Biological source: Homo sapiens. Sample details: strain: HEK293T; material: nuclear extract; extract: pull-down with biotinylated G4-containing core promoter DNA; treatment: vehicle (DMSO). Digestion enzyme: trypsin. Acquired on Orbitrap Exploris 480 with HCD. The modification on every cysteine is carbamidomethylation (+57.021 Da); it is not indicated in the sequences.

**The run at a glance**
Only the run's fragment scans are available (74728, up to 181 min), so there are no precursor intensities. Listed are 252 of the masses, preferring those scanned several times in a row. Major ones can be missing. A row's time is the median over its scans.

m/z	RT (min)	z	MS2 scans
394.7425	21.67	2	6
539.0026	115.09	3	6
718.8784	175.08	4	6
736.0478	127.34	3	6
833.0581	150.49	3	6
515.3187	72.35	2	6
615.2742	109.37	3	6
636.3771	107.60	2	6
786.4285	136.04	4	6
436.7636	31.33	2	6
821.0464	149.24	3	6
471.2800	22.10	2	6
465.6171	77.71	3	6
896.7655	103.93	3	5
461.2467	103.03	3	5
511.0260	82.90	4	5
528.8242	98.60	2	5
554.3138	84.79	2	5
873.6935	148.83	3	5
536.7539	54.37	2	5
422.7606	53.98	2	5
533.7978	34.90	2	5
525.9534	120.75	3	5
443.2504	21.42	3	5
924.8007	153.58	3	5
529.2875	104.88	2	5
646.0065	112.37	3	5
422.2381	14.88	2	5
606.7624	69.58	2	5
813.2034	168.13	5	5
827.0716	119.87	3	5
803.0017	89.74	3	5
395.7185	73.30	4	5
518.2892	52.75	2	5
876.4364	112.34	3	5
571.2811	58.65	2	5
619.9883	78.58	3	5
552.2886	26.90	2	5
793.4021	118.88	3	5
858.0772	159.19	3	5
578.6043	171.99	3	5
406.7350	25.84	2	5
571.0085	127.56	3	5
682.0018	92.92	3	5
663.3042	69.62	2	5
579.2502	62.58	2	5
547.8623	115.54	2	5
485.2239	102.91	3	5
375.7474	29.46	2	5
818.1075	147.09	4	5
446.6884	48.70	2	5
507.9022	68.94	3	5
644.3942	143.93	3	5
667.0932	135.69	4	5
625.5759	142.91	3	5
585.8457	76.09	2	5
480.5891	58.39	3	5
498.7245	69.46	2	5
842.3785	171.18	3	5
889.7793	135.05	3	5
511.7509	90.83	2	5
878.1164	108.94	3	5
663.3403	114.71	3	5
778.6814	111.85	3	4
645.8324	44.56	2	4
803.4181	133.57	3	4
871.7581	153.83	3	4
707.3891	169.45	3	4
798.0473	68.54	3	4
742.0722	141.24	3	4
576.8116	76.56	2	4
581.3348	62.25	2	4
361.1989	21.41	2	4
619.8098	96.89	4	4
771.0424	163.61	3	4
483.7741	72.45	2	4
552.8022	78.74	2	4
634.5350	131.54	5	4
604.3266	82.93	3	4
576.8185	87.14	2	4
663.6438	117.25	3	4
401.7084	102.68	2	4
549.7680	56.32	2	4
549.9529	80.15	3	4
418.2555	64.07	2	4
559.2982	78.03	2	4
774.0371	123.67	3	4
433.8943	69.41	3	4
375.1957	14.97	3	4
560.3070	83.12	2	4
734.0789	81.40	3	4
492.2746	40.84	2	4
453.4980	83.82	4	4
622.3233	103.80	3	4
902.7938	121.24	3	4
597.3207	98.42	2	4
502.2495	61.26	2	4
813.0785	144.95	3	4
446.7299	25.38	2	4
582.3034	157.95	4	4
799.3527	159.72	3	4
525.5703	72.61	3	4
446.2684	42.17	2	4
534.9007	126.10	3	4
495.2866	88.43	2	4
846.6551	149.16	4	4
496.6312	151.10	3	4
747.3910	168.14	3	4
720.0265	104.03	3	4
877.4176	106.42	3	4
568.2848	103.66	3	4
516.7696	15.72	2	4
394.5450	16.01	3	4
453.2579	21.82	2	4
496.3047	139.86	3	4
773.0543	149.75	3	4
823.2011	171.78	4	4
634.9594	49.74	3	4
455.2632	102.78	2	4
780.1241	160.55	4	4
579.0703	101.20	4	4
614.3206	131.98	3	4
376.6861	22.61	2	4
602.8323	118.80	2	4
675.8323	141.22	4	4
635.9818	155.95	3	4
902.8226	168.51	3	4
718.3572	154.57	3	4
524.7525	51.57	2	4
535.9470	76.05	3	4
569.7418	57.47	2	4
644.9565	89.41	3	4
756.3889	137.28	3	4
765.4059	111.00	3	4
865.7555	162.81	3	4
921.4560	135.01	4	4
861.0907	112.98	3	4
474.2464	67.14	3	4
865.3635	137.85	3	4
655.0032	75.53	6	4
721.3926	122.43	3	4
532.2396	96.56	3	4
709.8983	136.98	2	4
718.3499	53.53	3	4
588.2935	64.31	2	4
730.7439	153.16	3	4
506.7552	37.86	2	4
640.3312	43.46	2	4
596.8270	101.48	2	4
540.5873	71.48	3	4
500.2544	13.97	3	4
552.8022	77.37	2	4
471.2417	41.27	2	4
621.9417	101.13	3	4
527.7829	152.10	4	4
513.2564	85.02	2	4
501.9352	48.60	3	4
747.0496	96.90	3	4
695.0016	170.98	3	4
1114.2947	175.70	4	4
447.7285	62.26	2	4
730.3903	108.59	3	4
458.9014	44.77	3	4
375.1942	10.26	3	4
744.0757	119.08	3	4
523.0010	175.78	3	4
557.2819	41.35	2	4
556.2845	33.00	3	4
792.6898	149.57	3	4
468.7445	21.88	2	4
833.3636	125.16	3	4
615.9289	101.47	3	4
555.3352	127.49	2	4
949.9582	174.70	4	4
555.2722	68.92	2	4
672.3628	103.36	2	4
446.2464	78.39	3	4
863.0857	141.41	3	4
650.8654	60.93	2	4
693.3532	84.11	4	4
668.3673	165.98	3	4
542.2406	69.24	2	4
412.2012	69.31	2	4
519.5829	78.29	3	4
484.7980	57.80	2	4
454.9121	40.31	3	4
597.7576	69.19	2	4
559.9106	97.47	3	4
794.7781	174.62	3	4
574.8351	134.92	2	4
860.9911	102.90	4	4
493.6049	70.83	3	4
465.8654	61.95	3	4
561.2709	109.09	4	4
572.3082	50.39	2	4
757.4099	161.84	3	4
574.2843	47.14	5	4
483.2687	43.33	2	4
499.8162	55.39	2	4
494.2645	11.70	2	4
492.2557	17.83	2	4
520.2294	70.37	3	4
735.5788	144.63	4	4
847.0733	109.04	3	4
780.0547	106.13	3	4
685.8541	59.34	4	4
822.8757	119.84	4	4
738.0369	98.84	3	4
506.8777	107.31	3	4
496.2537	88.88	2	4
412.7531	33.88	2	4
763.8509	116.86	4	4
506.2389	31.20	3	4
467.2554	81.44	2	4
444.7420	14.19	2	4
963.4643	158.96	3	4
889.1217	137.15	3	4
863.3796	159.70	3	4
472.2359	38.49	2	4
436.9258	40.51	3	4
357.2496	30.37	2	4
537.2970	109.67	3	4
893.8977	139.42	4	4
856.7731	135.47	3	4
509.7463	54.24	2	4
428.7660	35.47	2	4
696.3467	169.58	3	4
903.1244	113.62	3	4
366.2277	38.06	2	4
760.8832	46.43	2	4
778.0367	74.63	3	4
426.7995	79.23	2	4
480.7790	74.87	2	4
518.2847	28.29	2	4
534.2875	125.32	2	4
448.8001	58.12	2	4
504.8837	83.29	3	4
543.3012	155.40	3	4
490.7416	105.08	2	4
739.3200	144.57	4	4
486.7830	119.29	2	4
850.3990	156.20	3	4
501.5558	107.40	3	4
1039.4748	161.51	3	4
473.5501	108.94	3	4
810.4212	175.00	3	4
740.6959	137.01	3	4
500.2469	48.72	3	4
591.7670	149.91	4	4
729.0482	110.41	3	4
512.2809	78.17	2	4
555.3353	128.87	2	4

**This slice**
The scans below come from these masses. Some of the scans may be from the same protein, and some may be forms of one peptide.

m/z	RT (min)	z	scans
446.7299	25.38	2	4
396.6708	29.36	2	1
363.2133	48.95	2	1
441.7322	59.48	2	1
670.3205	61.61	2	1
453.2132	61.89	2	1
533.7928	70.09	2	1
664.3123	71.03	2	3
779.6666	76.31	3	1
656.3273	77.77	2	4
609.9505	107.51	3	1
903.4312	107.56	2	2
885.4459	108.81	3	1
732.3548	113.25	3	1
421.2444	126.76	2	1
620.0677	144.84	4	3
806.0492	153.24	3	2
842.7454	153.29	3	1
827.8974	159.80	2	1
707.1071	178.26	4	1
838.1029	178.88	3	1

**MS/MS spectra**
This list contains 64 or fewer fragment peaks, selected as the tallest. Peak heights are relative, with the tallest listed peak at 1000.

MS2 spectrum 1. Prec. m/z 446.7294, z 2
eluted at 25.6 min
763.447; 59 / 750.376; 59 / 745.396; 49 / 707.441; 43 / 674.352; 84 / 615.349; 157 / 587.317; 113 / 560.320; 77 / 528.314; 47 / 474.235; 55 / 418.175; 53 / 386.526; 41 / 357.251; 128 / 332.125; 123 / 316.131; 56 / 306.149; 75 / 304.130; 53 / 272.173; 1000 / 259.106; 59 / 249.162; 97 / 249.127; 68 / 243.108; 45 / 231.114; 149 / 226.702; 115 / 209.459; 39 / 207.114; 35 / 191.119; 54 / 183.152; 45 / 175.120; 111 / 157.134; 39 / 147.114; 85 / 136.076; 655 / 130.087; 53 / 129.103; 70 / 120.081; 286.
Fragment assignments:
  175.120 y1 +R
  272.173 y2 +P
  474.235 y4 +SD
  587.317 y5 +L
  750.376 y6 +Y
  306.149 b3 +AAY
  136.076 immonium Y
Proposed peptide: AAYLSDPR (confident)

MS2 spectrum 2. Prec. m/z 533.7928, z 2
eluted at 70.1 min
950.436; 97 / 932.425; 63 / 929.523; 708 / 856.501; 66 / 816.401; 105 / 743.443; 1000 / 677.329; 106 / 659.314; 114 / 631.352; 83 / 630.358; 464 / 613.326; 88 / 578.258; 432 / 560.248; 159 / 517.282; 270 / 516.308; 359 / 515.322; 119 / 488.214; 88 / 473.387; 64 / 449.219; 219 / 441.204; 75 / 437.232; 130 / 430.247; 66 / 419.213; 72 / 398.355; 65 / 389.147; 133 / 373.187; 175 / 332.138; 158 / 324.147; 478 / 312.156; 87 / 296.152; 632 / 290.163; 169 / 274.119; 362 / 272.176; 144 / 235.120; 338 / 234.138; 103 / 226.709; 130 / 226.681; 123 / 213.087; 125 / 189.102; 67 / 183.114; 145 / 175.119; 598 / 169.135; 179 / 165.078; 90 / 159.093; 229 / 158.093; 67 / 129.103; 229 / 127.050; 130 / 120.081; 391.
Fragment assignments:
  175.119 y1 +R
  630.358 y6
  743.443 y7 +I
  929.523 y8 +W
  324.147 b2 +HW
  437.232 b3 +I
  158.093 y1-NH3
  296.152 a2
  159.093 immonium W
Proposed peptide: HWILGIGDR (confident)

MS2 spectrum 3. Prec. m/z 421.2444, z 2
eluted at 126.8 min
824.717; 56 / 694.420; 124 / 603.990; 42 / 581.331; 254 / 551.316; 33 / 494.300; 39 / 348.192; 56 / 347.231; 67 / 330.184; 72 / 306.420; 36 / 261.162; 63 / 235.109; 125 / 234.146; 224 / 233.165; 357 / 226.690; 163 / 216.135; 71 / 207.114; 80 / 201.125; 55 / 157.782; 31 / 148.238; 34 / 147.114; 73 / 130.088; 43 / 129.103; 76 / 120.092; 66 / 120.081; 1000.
Fragment assignments:
  147.114 y1 +K
  234.146 y2 +S
  347.231 y3 +I
  494.300 y4 +F
  581.331 y5 +S
  694.420 y6 +I
  261.162 b2 +FI
  348.192 b3 +S
  129.103 y1-H2O
  130.088 y1-NH3
  216.135 y2-H2O
  330.184 b3-H2O
  233.165 a2
  201.125 int. IS
  207.114 int. SF-CO
  235.109 int. SF
  120.081 immonium F
Proposed peptide: FISFISK (confident)

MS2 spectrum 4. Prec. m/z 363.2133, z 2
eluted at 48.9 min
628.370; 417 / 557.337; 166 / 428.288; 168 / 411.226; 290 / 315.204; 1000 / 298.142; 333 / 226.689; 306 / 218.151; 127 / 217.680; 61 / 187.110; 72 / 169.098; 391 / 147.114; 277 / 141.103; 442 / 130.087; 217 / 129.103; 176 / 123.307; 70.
Fragment assignments:
  147.114 y1 +K
  218.151 y2 +A
  315.204 y3 +P
  428.288 y4 +L
  557.337 y5 +E
  628.370 y6 +A
  169.098 b2 +PA
  298.142 b3 +E
  411.226 b4 +L
  129.103 y1-H2O
  130.087 y1-NH3
  141.103 a2
Proposed peptide: PAELPAK (confident)

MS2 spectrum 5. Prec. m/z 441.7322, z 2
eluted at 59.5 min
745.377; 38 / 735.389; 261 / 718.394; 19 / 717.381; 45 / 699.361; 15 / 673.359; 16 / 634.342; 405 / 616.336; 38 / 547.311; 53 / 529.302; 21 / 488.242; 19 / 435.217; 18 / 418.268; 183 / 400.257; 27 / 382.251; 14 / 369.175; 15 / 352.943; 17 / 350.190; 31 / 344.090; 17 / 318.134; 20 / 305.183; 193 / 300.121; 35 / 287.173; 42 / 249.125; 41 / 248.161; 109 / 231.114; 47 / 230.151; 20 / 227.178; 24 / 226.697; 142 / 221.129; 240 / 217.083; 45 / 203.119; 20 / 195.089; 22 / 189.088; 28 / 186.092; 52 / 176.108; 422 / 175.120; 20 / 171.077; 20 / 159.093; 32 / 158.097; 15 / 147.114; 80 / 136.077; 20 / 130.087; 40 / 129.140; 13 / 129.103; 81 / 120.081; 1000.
Fragment assignments:
  147.114 y1 +K
  248.161 y2 +T
  305.183 y3 +G
  418.268 y4 +I
  547.311 y5 +E
  634.342 y6 +S
  735.389 y7 +T
  249.125 b2 +FT
  129.103 y1-H2O
  130.087 y1-NH3
  230.151 y2-H2O
  287.173 y3-H2O
  400.257 y4-H2O
  529.302 y5-H2O
  616.336 y6-H2O
  717.381 y7-H2O
  231.114 b2-H2O
  221.129 a2
  171.077 int. TS-H2O
  189.088 int. TS
  217.083 int. SE
  300.121 int. TSE-H2O
  318.134 int. TSE
  120.081 immonium F
Proposed peptide: FTSEIGTK (confident)

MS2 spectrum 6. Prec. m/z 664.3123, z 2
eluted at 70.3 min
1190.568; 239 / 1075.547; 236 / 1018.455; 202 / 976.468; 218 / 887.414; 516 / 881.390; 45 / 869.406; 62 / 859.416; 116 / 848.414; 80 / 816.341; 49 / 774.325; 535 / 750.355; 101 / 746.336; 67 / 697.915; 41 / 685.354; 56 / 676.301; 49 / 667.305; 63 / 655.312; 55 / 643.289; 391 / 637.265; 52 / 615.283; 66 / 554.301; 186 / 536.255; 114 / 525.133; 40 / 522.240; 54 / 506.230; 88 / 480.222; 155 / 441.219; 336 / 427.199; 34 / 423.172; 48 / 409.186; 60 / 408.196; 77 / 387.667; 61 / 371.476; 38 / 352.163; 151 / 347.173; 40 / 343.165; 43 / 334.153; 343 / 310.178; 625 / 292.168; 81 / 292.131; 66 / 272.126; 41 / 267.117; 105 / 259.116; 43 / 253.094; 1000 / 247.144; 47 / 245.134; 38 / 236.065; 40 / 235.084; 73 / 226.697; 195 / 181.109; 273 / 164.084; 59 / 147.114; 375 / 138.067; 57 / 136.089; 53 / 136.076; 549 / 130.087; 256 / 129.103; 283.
Fragment assignments:
  147.114 y1 +K
  310.178 y2 +Y
  441.219 y3 +M
  554.301 y4 +L
  848.414 y6 +YM
  976.468 y8 +GA
  1075.547 y9 +V
  1190.568 y10 +D
  253.094 b2 +HD
  352.163 b3 +V
  409.186 b4 +G
  480.222 b5 +A
  643.289 b6 +Y
  774.325 b7 +M
  387.667 b7(2+)
  887.414 b8 +L
  1018.455 b9 +M
  129.103 y1-H2O
  130.087 y1-NH3
  292.168 y2-H2O
  235.084 b2-H2O
  334.153 b3-H2O
  869.406 b8-H2O
  746.336 a7
  859.416 a8
  655.312 prec-H2O(2+)
  245.134 int. ML
  272.126 int. DVG
  292.131 int. GAY
  343.165 int. DVGA
  408.196 int. YML
  423.172 int. GAYM
  136.076 immonium Y
Proposed peptide: HDVGAYMLMYK (confident)

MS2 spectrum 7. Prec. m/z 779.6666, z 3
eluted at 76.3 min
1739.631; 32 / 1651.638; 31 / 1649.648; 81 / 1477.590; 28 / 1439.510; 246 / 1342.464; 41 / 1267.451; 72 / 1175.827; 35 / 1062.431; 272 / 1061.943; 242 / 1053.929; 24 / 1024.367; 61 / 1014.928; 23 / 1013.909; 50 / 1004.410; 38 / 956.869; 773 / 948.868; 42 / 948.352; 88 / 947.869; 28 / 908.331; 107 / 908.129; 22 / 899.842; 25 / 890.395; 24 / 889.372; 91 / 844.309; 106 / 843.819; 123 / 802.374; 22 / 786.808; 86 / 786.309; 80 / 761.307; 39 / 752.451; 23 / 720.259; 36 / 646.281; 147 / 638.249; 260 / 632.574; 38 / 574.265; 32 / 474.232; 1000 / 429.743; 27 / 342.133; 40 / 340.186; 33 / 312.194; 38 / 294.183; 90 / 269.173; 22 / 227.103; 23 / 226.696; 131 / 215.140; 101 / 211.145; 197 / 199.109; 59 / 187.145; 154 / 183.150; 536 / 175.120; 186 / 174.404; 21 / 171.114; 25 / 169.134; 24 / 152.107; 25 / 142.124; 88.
Fragment assignments:
  175.120 y1 +R
  474.232 y4 +PSD
  646.281 y6 +GD
  761.307 y7 +D
  889.372 y8 +Q
  786.309 y14(2+)
  843.819 y15(2+) +D
  908.331 y16(2+) +E
  956.869 y17(2+) +P
  1061.943 y19(2+) +PL
  215.140 b2 +LT
  312.194 b3 +P
  947.869 y17-H2O(2+)
  948.352 y17-NH3(2+)
  1004.410 y18-H2O(2+)
  294.183 b3-H2O
  187.145 a2
  171.114 int. TP-CO
  183.150 int. PL-CO
  199.109 int. TP
  211.145 int. PL
  227.103 int. PE
  340.186 int. LPE
  342.133 int. PED
  786.808 y14(2+) 13C
Proposed peptide: LTPLPEDNSMNVDQDGDPSDR + a sodium ion in place of a proton (+21.982 Da) (site open) (fairly confident)

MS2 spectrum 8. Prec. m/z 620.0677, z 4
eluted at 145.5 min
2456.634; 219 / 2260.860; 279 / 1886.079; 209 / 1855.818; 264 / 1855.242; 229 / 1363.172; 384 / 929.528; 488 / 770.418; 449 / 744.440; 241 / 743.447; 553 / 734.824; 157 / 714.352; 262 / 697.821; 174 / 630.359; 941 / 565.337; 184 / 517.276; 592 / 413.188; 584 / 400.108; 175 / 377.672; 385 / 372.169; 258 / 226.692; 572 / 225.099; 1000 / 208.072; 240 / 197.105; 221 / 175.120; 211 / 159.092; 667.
Relative to scan 2, the neutral mass is about 1410.67 Da heavier. Shared peaks include that scan's y1, y6, y7 and y8.
Fragment assignments:
  175.120 y1 +R
  517.276 y5
  630.359 y6 +L
  743.447 y7 +I
  929.528 y8 +W
  770.418 y13(2+)
  225.099 b2 +SH
  372.169 b3 +F
  377.672 b7(2+)
  413.188 b8(2+) +A
  197.105 a2
  159.092 immonium W
Proposed peptide: SHFASSHALICISHWILGIGDR (fairly confident)

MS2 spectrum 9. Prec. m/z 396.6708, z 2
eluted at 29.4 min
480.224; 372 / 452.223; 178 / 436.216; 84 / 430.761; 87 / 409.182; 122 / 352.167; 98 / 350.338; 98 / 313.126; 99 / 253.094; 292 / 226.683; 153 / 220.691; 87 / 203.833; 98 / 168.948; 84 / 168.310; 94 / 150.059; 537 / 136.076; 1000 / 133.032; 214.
Compared with scan 6, the neutral mass is about 535.28 Da lighter. The peaks in common include scan 6's b2, b3, b4 and b5. Moved by the same mass: scan 6's y6 to 313.126 (y2 here).
Fragment assignments:
  150.059 y1 +M
  313.126 y2 +Y
  253.094 b2 +HD
  352.167 b3 +V
  409.182 b4 +G
  480.224 b5 +A
  136.076 immonium Y
Proposed peptide: HDVGAYM (confident)

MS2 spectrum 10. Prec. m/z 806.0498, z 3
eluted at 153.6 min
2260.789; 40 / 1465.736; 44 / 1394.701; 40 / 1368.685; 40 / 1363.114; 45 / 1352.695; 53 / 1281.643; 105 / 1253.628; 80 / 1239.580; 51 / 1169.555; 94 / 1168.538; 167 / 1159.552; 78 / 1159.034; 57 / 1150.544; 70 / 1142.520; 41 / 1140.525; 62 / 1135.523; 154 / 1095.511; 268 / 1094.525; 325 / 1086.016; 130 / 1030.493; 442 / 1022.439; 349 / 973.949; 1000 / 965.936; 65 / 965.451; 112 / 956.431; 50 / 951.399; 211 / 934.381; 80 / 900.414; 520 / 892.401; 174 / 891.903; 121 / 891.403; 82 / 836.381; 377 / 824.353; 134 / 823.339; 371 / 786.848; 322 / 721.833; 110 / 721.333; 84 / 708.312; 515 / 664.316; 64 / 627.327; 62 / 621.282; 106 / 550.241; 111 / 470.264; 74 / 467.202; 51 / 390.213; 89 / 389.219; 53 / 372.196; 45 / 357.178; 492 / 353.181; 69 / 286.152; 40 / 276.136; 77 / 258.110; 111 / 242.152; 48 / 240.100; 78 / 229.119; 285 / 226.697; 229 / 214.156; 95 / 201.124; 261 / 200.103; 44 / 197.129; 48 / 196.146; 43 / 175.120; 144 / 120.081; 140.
Fragment assignments: no assignments
Proposed peptide: no peptide assigned

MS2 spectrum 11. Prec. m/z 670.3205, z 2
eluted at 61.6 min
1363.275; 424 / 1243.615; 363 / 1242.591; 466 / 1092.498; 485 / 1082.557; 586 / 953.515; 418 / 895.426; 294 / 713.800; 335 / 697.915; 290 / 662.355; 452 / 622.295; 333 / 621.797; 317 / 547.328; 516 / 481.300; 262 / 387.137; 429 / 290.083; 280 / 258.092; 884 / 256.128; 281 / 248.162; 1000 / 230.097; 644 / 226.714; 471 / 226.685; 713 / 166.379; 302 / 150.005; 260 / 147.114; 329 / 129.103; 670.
Fragment assignments:
  147.114 y1 +K
  248.162 y2 +T
  547.328 y4 +WL
  662.355 y5 +D
  953.515 y7 +YK
  1082.557 y8 +E
  1242.591 y9 +C
  621.797 y9(2+)
  258.092 b2 +PC
  387.137 b3 +E
  1092.498 b8
  129.103 y1-H2O
  230.097 a2
  290.083 int. CE
  622.295 y9(2+) 13C
Proposed peptide: PCEYKDWLTK (confident)

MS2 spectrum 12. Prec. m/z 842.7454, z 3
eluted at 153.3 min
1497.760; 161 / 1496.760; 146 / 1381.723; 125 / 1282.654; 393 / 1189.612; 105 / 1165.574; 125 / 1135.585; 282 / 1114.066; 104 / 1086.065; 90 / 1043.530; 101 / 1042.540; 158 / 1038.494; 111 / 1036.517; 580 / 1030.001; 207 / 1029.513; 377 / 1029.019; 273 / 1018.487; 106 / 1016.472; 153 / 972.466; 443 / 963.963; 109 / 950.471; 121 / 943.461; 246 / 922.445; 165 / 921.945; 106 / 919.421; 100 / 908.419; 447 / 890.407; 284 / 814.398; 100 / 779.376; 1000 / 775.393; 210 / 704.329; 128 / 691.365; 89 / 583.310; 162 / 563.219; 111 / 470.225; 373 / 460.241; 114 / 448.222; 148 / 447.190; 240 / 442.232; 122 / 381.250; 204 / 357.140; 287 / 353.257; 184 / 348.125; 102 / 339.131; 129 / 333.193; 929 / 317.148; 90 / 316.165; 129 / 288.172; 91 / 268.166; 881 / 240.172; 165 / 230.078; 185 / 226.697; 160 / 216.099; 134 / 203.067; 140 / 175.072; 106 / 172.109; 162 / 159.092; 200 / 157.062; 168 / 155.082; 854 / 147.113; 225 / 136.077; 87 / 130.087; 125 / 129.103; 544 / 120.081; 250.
Fragment assignments:
  147.113 y1 +K
  333.193 y2 +W
  448.222 y3 +D
  779.376 y6 +PSF
  908.419 y7 +E
  1036.517 y8 +K
  1135.585 y9 +V
  1282.654 y10 +F
  1381.723 y11 +V
  691.365 y11(2+)
  1496.760 y12 +D
  814.398 y13(2+) +M
  921.945 y15(2+) +NT
  972.466 y16(2+) +T
  1029.019 y17(2+) +L
  1114.066 y19(2+) +GL
  775.393 y20(3+) +P
  203.067 b2 +SD
  357.140 b4 +PG
  470.225 b5 +L
  583.310 b6 +L
  129.103 y1-H2O
  130.087 y1-NH3
  316.165 y2-NH3
  216.099 y3-NH3(2+)
  890.407 y7-H2O
  963.963 y16-NH3(2+)
  339.131 b4-H2O
  175.072 a2
  442.232 a5
  155.082 int. PG
  268.166 int. PGL
  317.148 int. TNT
  348.125 int. TMD
  381.250 int. PGLL
  447.190 int. TMDV
  120.081 immonium F
  159.092 immonium W
  922.445 y15(2+) 13C
  1029.513 y17(2+) 13C
  1497.760 y12 13C
Proposed peptide: SDPGLLTNTMDVFVKEPSFDWK (confident)

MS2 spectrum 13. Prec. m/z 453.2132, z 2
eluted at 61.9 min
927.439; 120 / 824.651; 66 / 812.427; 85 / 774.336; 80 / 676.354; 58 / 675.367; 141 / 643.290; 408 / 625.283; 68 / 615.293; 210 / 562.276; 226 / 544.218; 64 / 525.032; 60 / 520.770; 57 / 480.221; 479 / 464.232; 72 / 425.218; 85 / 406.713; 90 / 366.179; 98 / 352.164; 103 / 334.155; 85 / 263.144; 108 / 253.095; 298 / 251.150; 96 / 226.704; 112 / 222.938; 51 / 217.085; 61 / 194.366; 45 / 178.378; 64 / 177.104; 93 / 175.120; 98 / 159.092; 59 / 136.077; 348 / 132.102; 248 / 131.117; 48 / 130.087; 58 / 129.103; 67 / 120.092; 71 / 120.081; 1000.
Compared with scan 9, this peptide measures about 113.08 Da heavier. The peaks in common include that scan's b2, b3 and b5. Shifted by that mass: scan 9's y1 to 263.144 (y2 here).
Fragment assignments:
  132.102 y1 +L
  263.144 y2 +M
  253.095 b2 +HD
  352.164 b3 +V
  480.221 b5 +GA
  643.290 b6 +Y
  774.336 b7 +M
  334.155 b3-H2O
  625.283 b6-H2O
  615.293 a6
  136.077 immonium Y
Proposed peptide: HDVGAYML (confident)

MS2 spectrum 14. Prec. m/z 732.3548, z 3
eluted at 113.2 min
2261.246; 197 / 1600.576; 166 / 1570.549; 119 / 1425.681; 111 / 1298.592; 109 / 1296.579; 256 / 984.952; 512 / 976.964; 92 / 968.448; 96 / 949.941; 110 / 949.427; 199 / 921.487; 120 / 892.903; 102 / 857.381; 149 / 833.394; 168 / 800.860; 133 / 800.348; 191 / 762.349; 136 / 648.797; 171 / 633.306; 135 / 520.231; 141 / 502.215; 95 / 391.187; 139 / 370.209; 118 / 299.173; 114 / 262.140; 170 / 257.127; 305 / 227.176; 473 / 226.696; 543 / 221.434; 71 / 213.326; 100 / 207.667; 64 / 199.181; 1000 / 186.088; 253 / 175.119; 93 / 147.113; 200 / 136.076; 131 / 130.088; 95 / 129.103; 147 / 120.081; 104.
Fragment assignments: no assignments
Proposed peptide: unidentified

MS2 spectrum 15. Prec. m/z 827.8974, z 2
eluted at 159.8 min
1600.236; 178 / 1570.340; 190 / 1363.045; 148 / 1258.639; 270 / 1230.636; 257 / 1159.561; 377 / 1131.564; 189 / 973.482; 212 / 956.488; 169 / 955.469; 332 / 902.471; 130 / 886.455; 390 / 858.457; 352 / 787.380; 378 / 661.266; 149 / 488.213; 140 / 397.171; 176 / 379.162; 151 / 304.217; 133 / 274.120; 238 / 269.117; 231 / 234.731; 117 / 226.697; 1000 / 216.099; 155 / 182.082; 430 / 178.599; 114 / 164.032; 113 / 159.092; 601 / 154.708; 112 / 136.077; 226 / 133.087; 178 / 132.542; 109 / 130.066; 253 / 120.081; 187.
Fragment assignments:
  182.082 y1 +Y
  269.117 y2 +S
  397.171 y3 +Q
  488.213 b4
  787.380 b6 +WL
  886.455 b7 +V
  973.482 b8 +S
  1159.561 b9 +W
  1258.639 b10 +V
  379.162 y3-H2O
  955.469 b8-H2O
  858.457 a7
  1131.564 a9
  1230.636 a10
  216.099 int. QS
  274.120 int. SW
  136.077 immonium Y
  159.092 immonium W
Proposed peptide: TRDDWLVSWVQSY (confident)

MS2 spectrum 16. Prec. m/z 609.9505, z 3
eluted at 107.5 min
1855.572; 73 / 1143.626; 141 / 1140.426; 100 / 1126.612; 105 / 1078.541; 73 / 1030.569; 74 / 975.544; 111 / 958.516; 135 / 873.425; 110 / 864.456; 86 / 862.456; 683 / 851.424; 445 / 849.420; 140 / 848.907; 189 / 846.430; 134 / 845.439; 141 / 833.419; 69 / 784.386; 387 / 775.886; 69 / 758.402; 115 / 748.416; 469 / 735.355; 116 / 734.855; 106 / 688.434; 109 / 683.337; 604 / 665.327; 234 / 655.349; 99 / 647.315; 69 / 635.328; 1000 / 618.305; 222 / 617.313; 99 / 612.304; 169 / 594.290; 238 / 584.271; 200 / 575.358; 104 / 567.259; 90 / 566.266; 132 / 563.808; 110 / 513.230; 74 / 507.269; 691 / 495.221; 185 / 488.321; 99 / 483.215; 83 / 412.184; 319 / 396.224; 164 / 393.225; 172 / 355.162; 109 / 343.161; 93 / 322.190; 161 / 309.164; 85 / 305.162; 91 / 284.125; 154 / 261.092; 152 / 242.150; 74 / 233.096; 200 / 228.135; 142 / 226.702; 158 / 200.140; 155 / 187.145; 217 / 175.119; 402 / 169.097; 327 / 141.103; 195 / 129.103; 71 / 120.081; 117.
Fragment assignments:
  175.119 y1 +R
  488.321 y4 +SLI
  575.358 y5 +S
  688.434 y6 +I
  734.855 y12(2+)
  784.386 y13(2+) +V
  848.907 y14(2+) +E
  261.092 b2 +ME
  1140.426 b9
  233.096 a2
  735.355 y12(2+) 13C
Proposed peptide: MEVQEQEEDISSLIR + a sodium ion in place of a proton (+21.982 Da) (site open) (fairly confident)

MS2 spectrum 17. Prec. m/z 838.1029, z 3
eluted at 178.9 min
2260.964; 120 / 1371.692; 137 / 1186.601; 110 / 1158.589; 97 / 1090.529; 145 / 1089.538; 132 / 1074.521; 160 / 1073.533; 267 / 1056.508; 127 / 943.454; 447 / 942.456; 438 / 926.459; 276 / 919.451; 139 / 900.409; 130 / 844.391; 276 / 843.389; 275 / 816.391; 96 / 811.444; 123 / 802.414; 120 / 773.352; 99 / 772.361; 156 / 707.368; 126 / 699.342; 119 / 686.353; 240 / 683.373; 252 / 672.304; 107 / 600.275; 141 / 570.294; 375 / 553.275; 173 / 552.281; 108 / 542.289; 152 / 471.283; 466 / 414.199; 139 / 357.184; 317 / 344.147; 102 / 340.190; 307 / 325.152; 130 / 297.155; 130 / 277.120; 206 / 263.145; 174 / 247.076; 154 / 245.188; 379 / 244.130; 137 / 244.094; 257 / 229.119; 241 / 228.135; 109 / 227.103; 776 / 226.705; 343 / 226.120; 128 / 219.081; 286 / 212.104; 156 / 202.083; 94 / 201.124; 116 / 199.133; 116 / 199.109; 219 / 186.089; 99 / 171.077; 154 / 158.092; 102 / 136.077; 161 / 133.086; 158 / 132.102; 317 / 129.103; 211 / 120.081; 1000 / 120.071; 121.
Fragment assignments:
  132.102 y1 +L
  245.188 y2 +L
  471.283 y4 +PE
  229.119 b2 +LD
  414.199 b4 +QG
  570.294 b6 +GV
  683.373 b7 +I
  811.444 b8 +Q
  926.459 b9 +D
  1073.533 b10 +F
  1186.601 b11 +I
  1371.692 b13 +NA
  552.281 b6-H2O
  1056.508 b10-NH3
  201.124 a2
  340.190 int. PEL
  120.081 immonium F
Proposed peptide: LDQGGVIQDFINALDQLSNPELL (confident)

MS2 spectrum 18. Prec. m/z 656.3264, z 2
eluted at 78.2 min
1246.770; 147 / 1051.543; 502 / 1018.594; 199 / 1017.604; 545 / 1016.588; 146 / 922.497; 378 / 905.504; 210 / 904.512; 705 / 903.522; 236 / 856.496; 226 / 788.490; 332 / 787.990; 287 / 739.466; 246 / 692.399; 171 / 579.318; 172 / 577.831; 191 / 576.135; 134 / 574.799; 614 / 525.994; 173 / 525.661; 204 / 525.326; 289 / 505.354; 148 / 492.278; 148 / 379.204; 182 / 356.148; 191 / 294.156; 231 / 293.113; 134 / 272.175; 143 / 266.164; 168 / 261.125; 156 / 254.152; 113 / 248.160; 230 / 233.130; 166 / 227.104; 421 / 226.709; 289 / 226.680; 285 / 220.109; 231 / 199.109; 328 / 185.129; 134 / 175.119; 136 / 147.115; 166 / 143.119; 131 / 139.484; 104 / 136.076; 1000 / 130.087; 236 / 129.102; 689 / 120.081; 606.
Fragment assignments:
  147.115 y1 +K
  248.160 y2 +T
  379.204 y3 +M
  492.278 y4 +L
  579.318 y5 +S
  692.399 y6 +L
  922.497 y8 +ET
  1051.543 y9 +E
  574.799 y10(2+) +P
  261.125 b2 +YP
  129.102 y1-H2O
  130.087 y1-NH3
  233.130 a2
  356.148 int. PEE
  136.076 immonium Y
Proposed peptide: YPEETLSLMTK (confident)

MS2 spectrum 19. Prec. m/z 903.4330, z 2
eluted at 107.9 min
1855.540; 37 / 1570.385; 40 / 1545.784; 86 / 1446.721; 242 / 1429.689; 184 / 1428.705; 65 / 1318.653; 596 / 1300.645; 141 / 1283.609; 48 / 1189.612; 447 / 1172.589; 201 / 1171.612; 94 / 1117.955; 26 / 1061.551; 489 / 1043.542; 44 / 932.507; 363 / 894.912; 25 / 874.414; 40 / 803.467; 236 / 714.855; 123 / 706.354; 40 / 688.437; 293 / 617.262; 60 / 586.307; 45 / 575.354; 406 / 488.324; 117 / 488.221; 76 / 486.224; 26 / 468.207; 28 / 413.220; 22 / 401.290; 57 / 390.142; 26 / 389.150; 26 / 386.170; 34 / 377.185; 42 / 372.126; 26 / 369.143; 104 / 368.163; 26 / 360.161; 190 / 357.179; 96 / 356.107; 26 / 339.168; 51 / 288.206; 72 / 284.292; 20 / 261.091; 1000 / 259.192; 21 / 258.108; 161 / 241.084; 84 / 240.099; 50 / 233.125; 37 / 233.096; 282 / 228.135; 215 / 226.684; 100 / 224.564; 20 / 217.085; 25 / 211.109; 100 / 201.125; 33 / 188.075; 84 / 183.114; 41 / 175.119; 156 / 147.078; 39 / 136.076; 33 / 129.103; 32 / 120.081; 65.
Compared with scan 16, the neutral mass is about 21.98 Da lighter. Recurring here: scan 16's b2, y1, y4, y5 and y6.
Fragment assignments:
  175.119 y1 +R
  288.206 y2 +I
  401.290 y3 +L
  488.324 y4 +S
  575.354 y5 +S
  688.437 y6 +I
  803.467 y7 +D
  932.507 y8 +E
  1061.551 y9 +E
  1189.612 y10 +Q
  1318.653 y11 +E
  1446.721 y12 +Q
  1545.784 y13 +V
  261.091 b2 +ME
  360.161 b3 +V
  488.221 b4 +Q
  617.262 b5 +E
  1043.542 y9-H2O
  1171.612 y10-H2O
  1172.589 y10-NH3
  586.307 y10-H2O(2+)
  1300.645 y11-H2O
  1428.705 y12-H2O
  1429.689 y12-NH3
  714.855 y12-H2O(2+)
  233.096 a2
  894.912 prec-NH3(2+)
  183.114 int. IS-H2O
  201.125 int. IS
  228.135 int. VQ
  240.099 int. QE-H2O
  258.108 int. QE
  339.168 int. EVQ-H2O
  357.179 int. EVQ
  386.170 int. QEQ
  486.224 int. EVQE
Proposed peptide: MEVQEQEEDISSLIR (confident)

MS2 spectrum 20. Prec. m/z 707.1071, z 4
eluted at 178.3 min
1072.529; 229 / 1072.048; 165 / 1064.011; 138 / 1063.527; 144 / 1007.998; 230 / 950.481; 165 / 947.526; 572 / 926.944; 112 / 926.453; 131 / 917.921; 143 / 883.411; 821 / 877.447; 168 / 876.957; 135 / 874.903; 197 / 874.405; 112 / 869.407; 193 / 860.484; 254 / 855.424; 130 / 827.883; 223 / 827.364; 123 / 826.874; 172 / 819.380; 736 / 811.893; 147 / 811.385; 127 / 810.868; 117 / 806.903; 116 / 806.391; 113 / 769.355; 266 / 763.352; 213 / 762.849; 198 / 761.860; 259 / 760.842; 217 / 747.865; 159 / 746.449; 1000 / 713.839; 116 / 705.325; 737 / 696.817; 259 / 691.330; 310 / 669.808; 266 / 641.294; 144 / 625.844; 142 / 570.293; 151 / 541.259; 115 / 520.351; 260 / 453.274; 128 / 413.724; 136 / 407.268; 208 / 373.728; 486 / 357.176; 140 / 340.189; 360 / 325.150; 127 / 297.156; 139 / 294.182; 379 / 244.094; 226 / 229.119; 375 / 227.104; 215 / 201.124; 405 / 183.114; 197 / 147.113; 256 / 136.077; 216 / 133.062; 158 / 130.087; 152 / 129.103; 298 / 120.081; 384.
Fragment assignments: no assignments
Proposed peptide: not identified

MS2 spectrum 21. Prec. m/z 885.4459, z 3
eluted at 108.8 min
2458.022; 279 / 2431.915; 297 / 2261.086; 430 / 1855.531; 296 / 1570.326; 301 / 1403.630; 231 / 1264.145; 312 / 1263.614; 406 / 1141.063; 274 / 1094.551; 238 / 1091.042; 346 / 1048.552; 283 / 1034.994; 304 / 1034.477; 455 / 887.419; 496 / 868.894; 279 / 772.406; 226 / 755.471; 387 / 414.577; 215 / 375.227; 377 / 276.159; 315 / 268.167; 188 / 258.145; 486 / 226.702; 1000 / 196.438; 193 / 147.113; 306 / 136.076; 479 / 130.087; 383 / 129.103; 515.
Fragment assignments:
  147.113 y1 +K
  276.159 y2 +E
  375.227 y3 +V
  755.471 y7
  1263.614 y23(2+)
  258.145 b2 +KE
  887.419 b8
  868.894 b16(2+)
  1034.477 b19(2+) +YPA
  129.103 y1-H2O
  130.087 y1-NH3
  136.076 immonium Y
Proposed peptide: KEEENASVIDSAELQAYPALVVEK + a sodium ion in place of a proton (+21.982 Da) (site open) (tentative)

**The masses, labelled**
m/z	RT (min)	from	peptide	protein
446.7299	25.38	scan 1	AAYLSDPR	PRKDC
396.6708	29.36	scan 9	HDVGAYM	PRKDC
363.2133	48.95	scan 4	PAELPAK	PRKDC (or a close relative)
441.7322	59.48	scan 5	FTSEIGTK	PRKDC
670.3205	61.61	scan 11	PCEYKDWLTK	PRKDC
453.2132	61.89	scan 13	HDVGAYML	PRKDC
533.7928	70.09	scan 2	HWILGIGDR	PRKDC
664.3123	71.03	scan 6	HDVGAYMLMYK	PRKDC
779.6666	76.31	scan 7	LTPLPEDNSMNVDQDGDPSDR + a sodium ion in place of a proton (+21.982 Da) (site open)	PRKDC
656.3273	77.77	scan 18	YPEETLSLMTK	PRKDC
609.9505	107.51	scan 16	MEVQEQEEDISSLIR + a sodium ion in place of a proton (+21.982 Da) (site open)	PRKDC
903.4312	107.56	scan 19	MEVQEQEEDISSLIR	PRKDC
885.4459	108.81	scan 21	KEEENASVIDSAELQAYPALVVEK with a sodium ion in place of a proton (+21.982 Da); the site is not settled (only a guess)	PRKDC, if the peptide is right
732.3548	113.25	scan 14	unknown	-
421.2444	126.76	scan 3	FISFISK	PRKDC
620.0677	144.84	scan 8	SHFASSHALICISHWILGIGDR	PRKDC
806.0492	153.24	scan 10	unknown	-
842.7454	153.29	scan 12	SDPGLLTNTMDVFVKEPSFDWK	PRKDC
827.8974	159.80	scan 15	TRDDWLVSWVQSY	PRKDC
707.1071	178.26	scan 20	unknown	-
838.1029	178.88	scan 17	LDQGGVIQDFINALDQLSNPELL	PRKDC

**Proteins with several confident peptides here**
- Scans 1, 2, 3, 4, 5, 6, 7, 8, 9, 11, 12, 13, 15, 16, 17, 18 and 19: 16 peptides of DNA-dependent protein kinase catalytic subunit (PRKDC, P78527). These scans cover residues 2902-2908, 2943-2950, 3141-3147, 3197-3232, 3268-3280, 3475-3485, 3562-3584, 3826-3833, 3836-3845, 3850-3860, 3902-3923 and 3993-4014 of its 4128 residues. 1 of the peptides could also come from a close relative. Scan 21 may belong here too.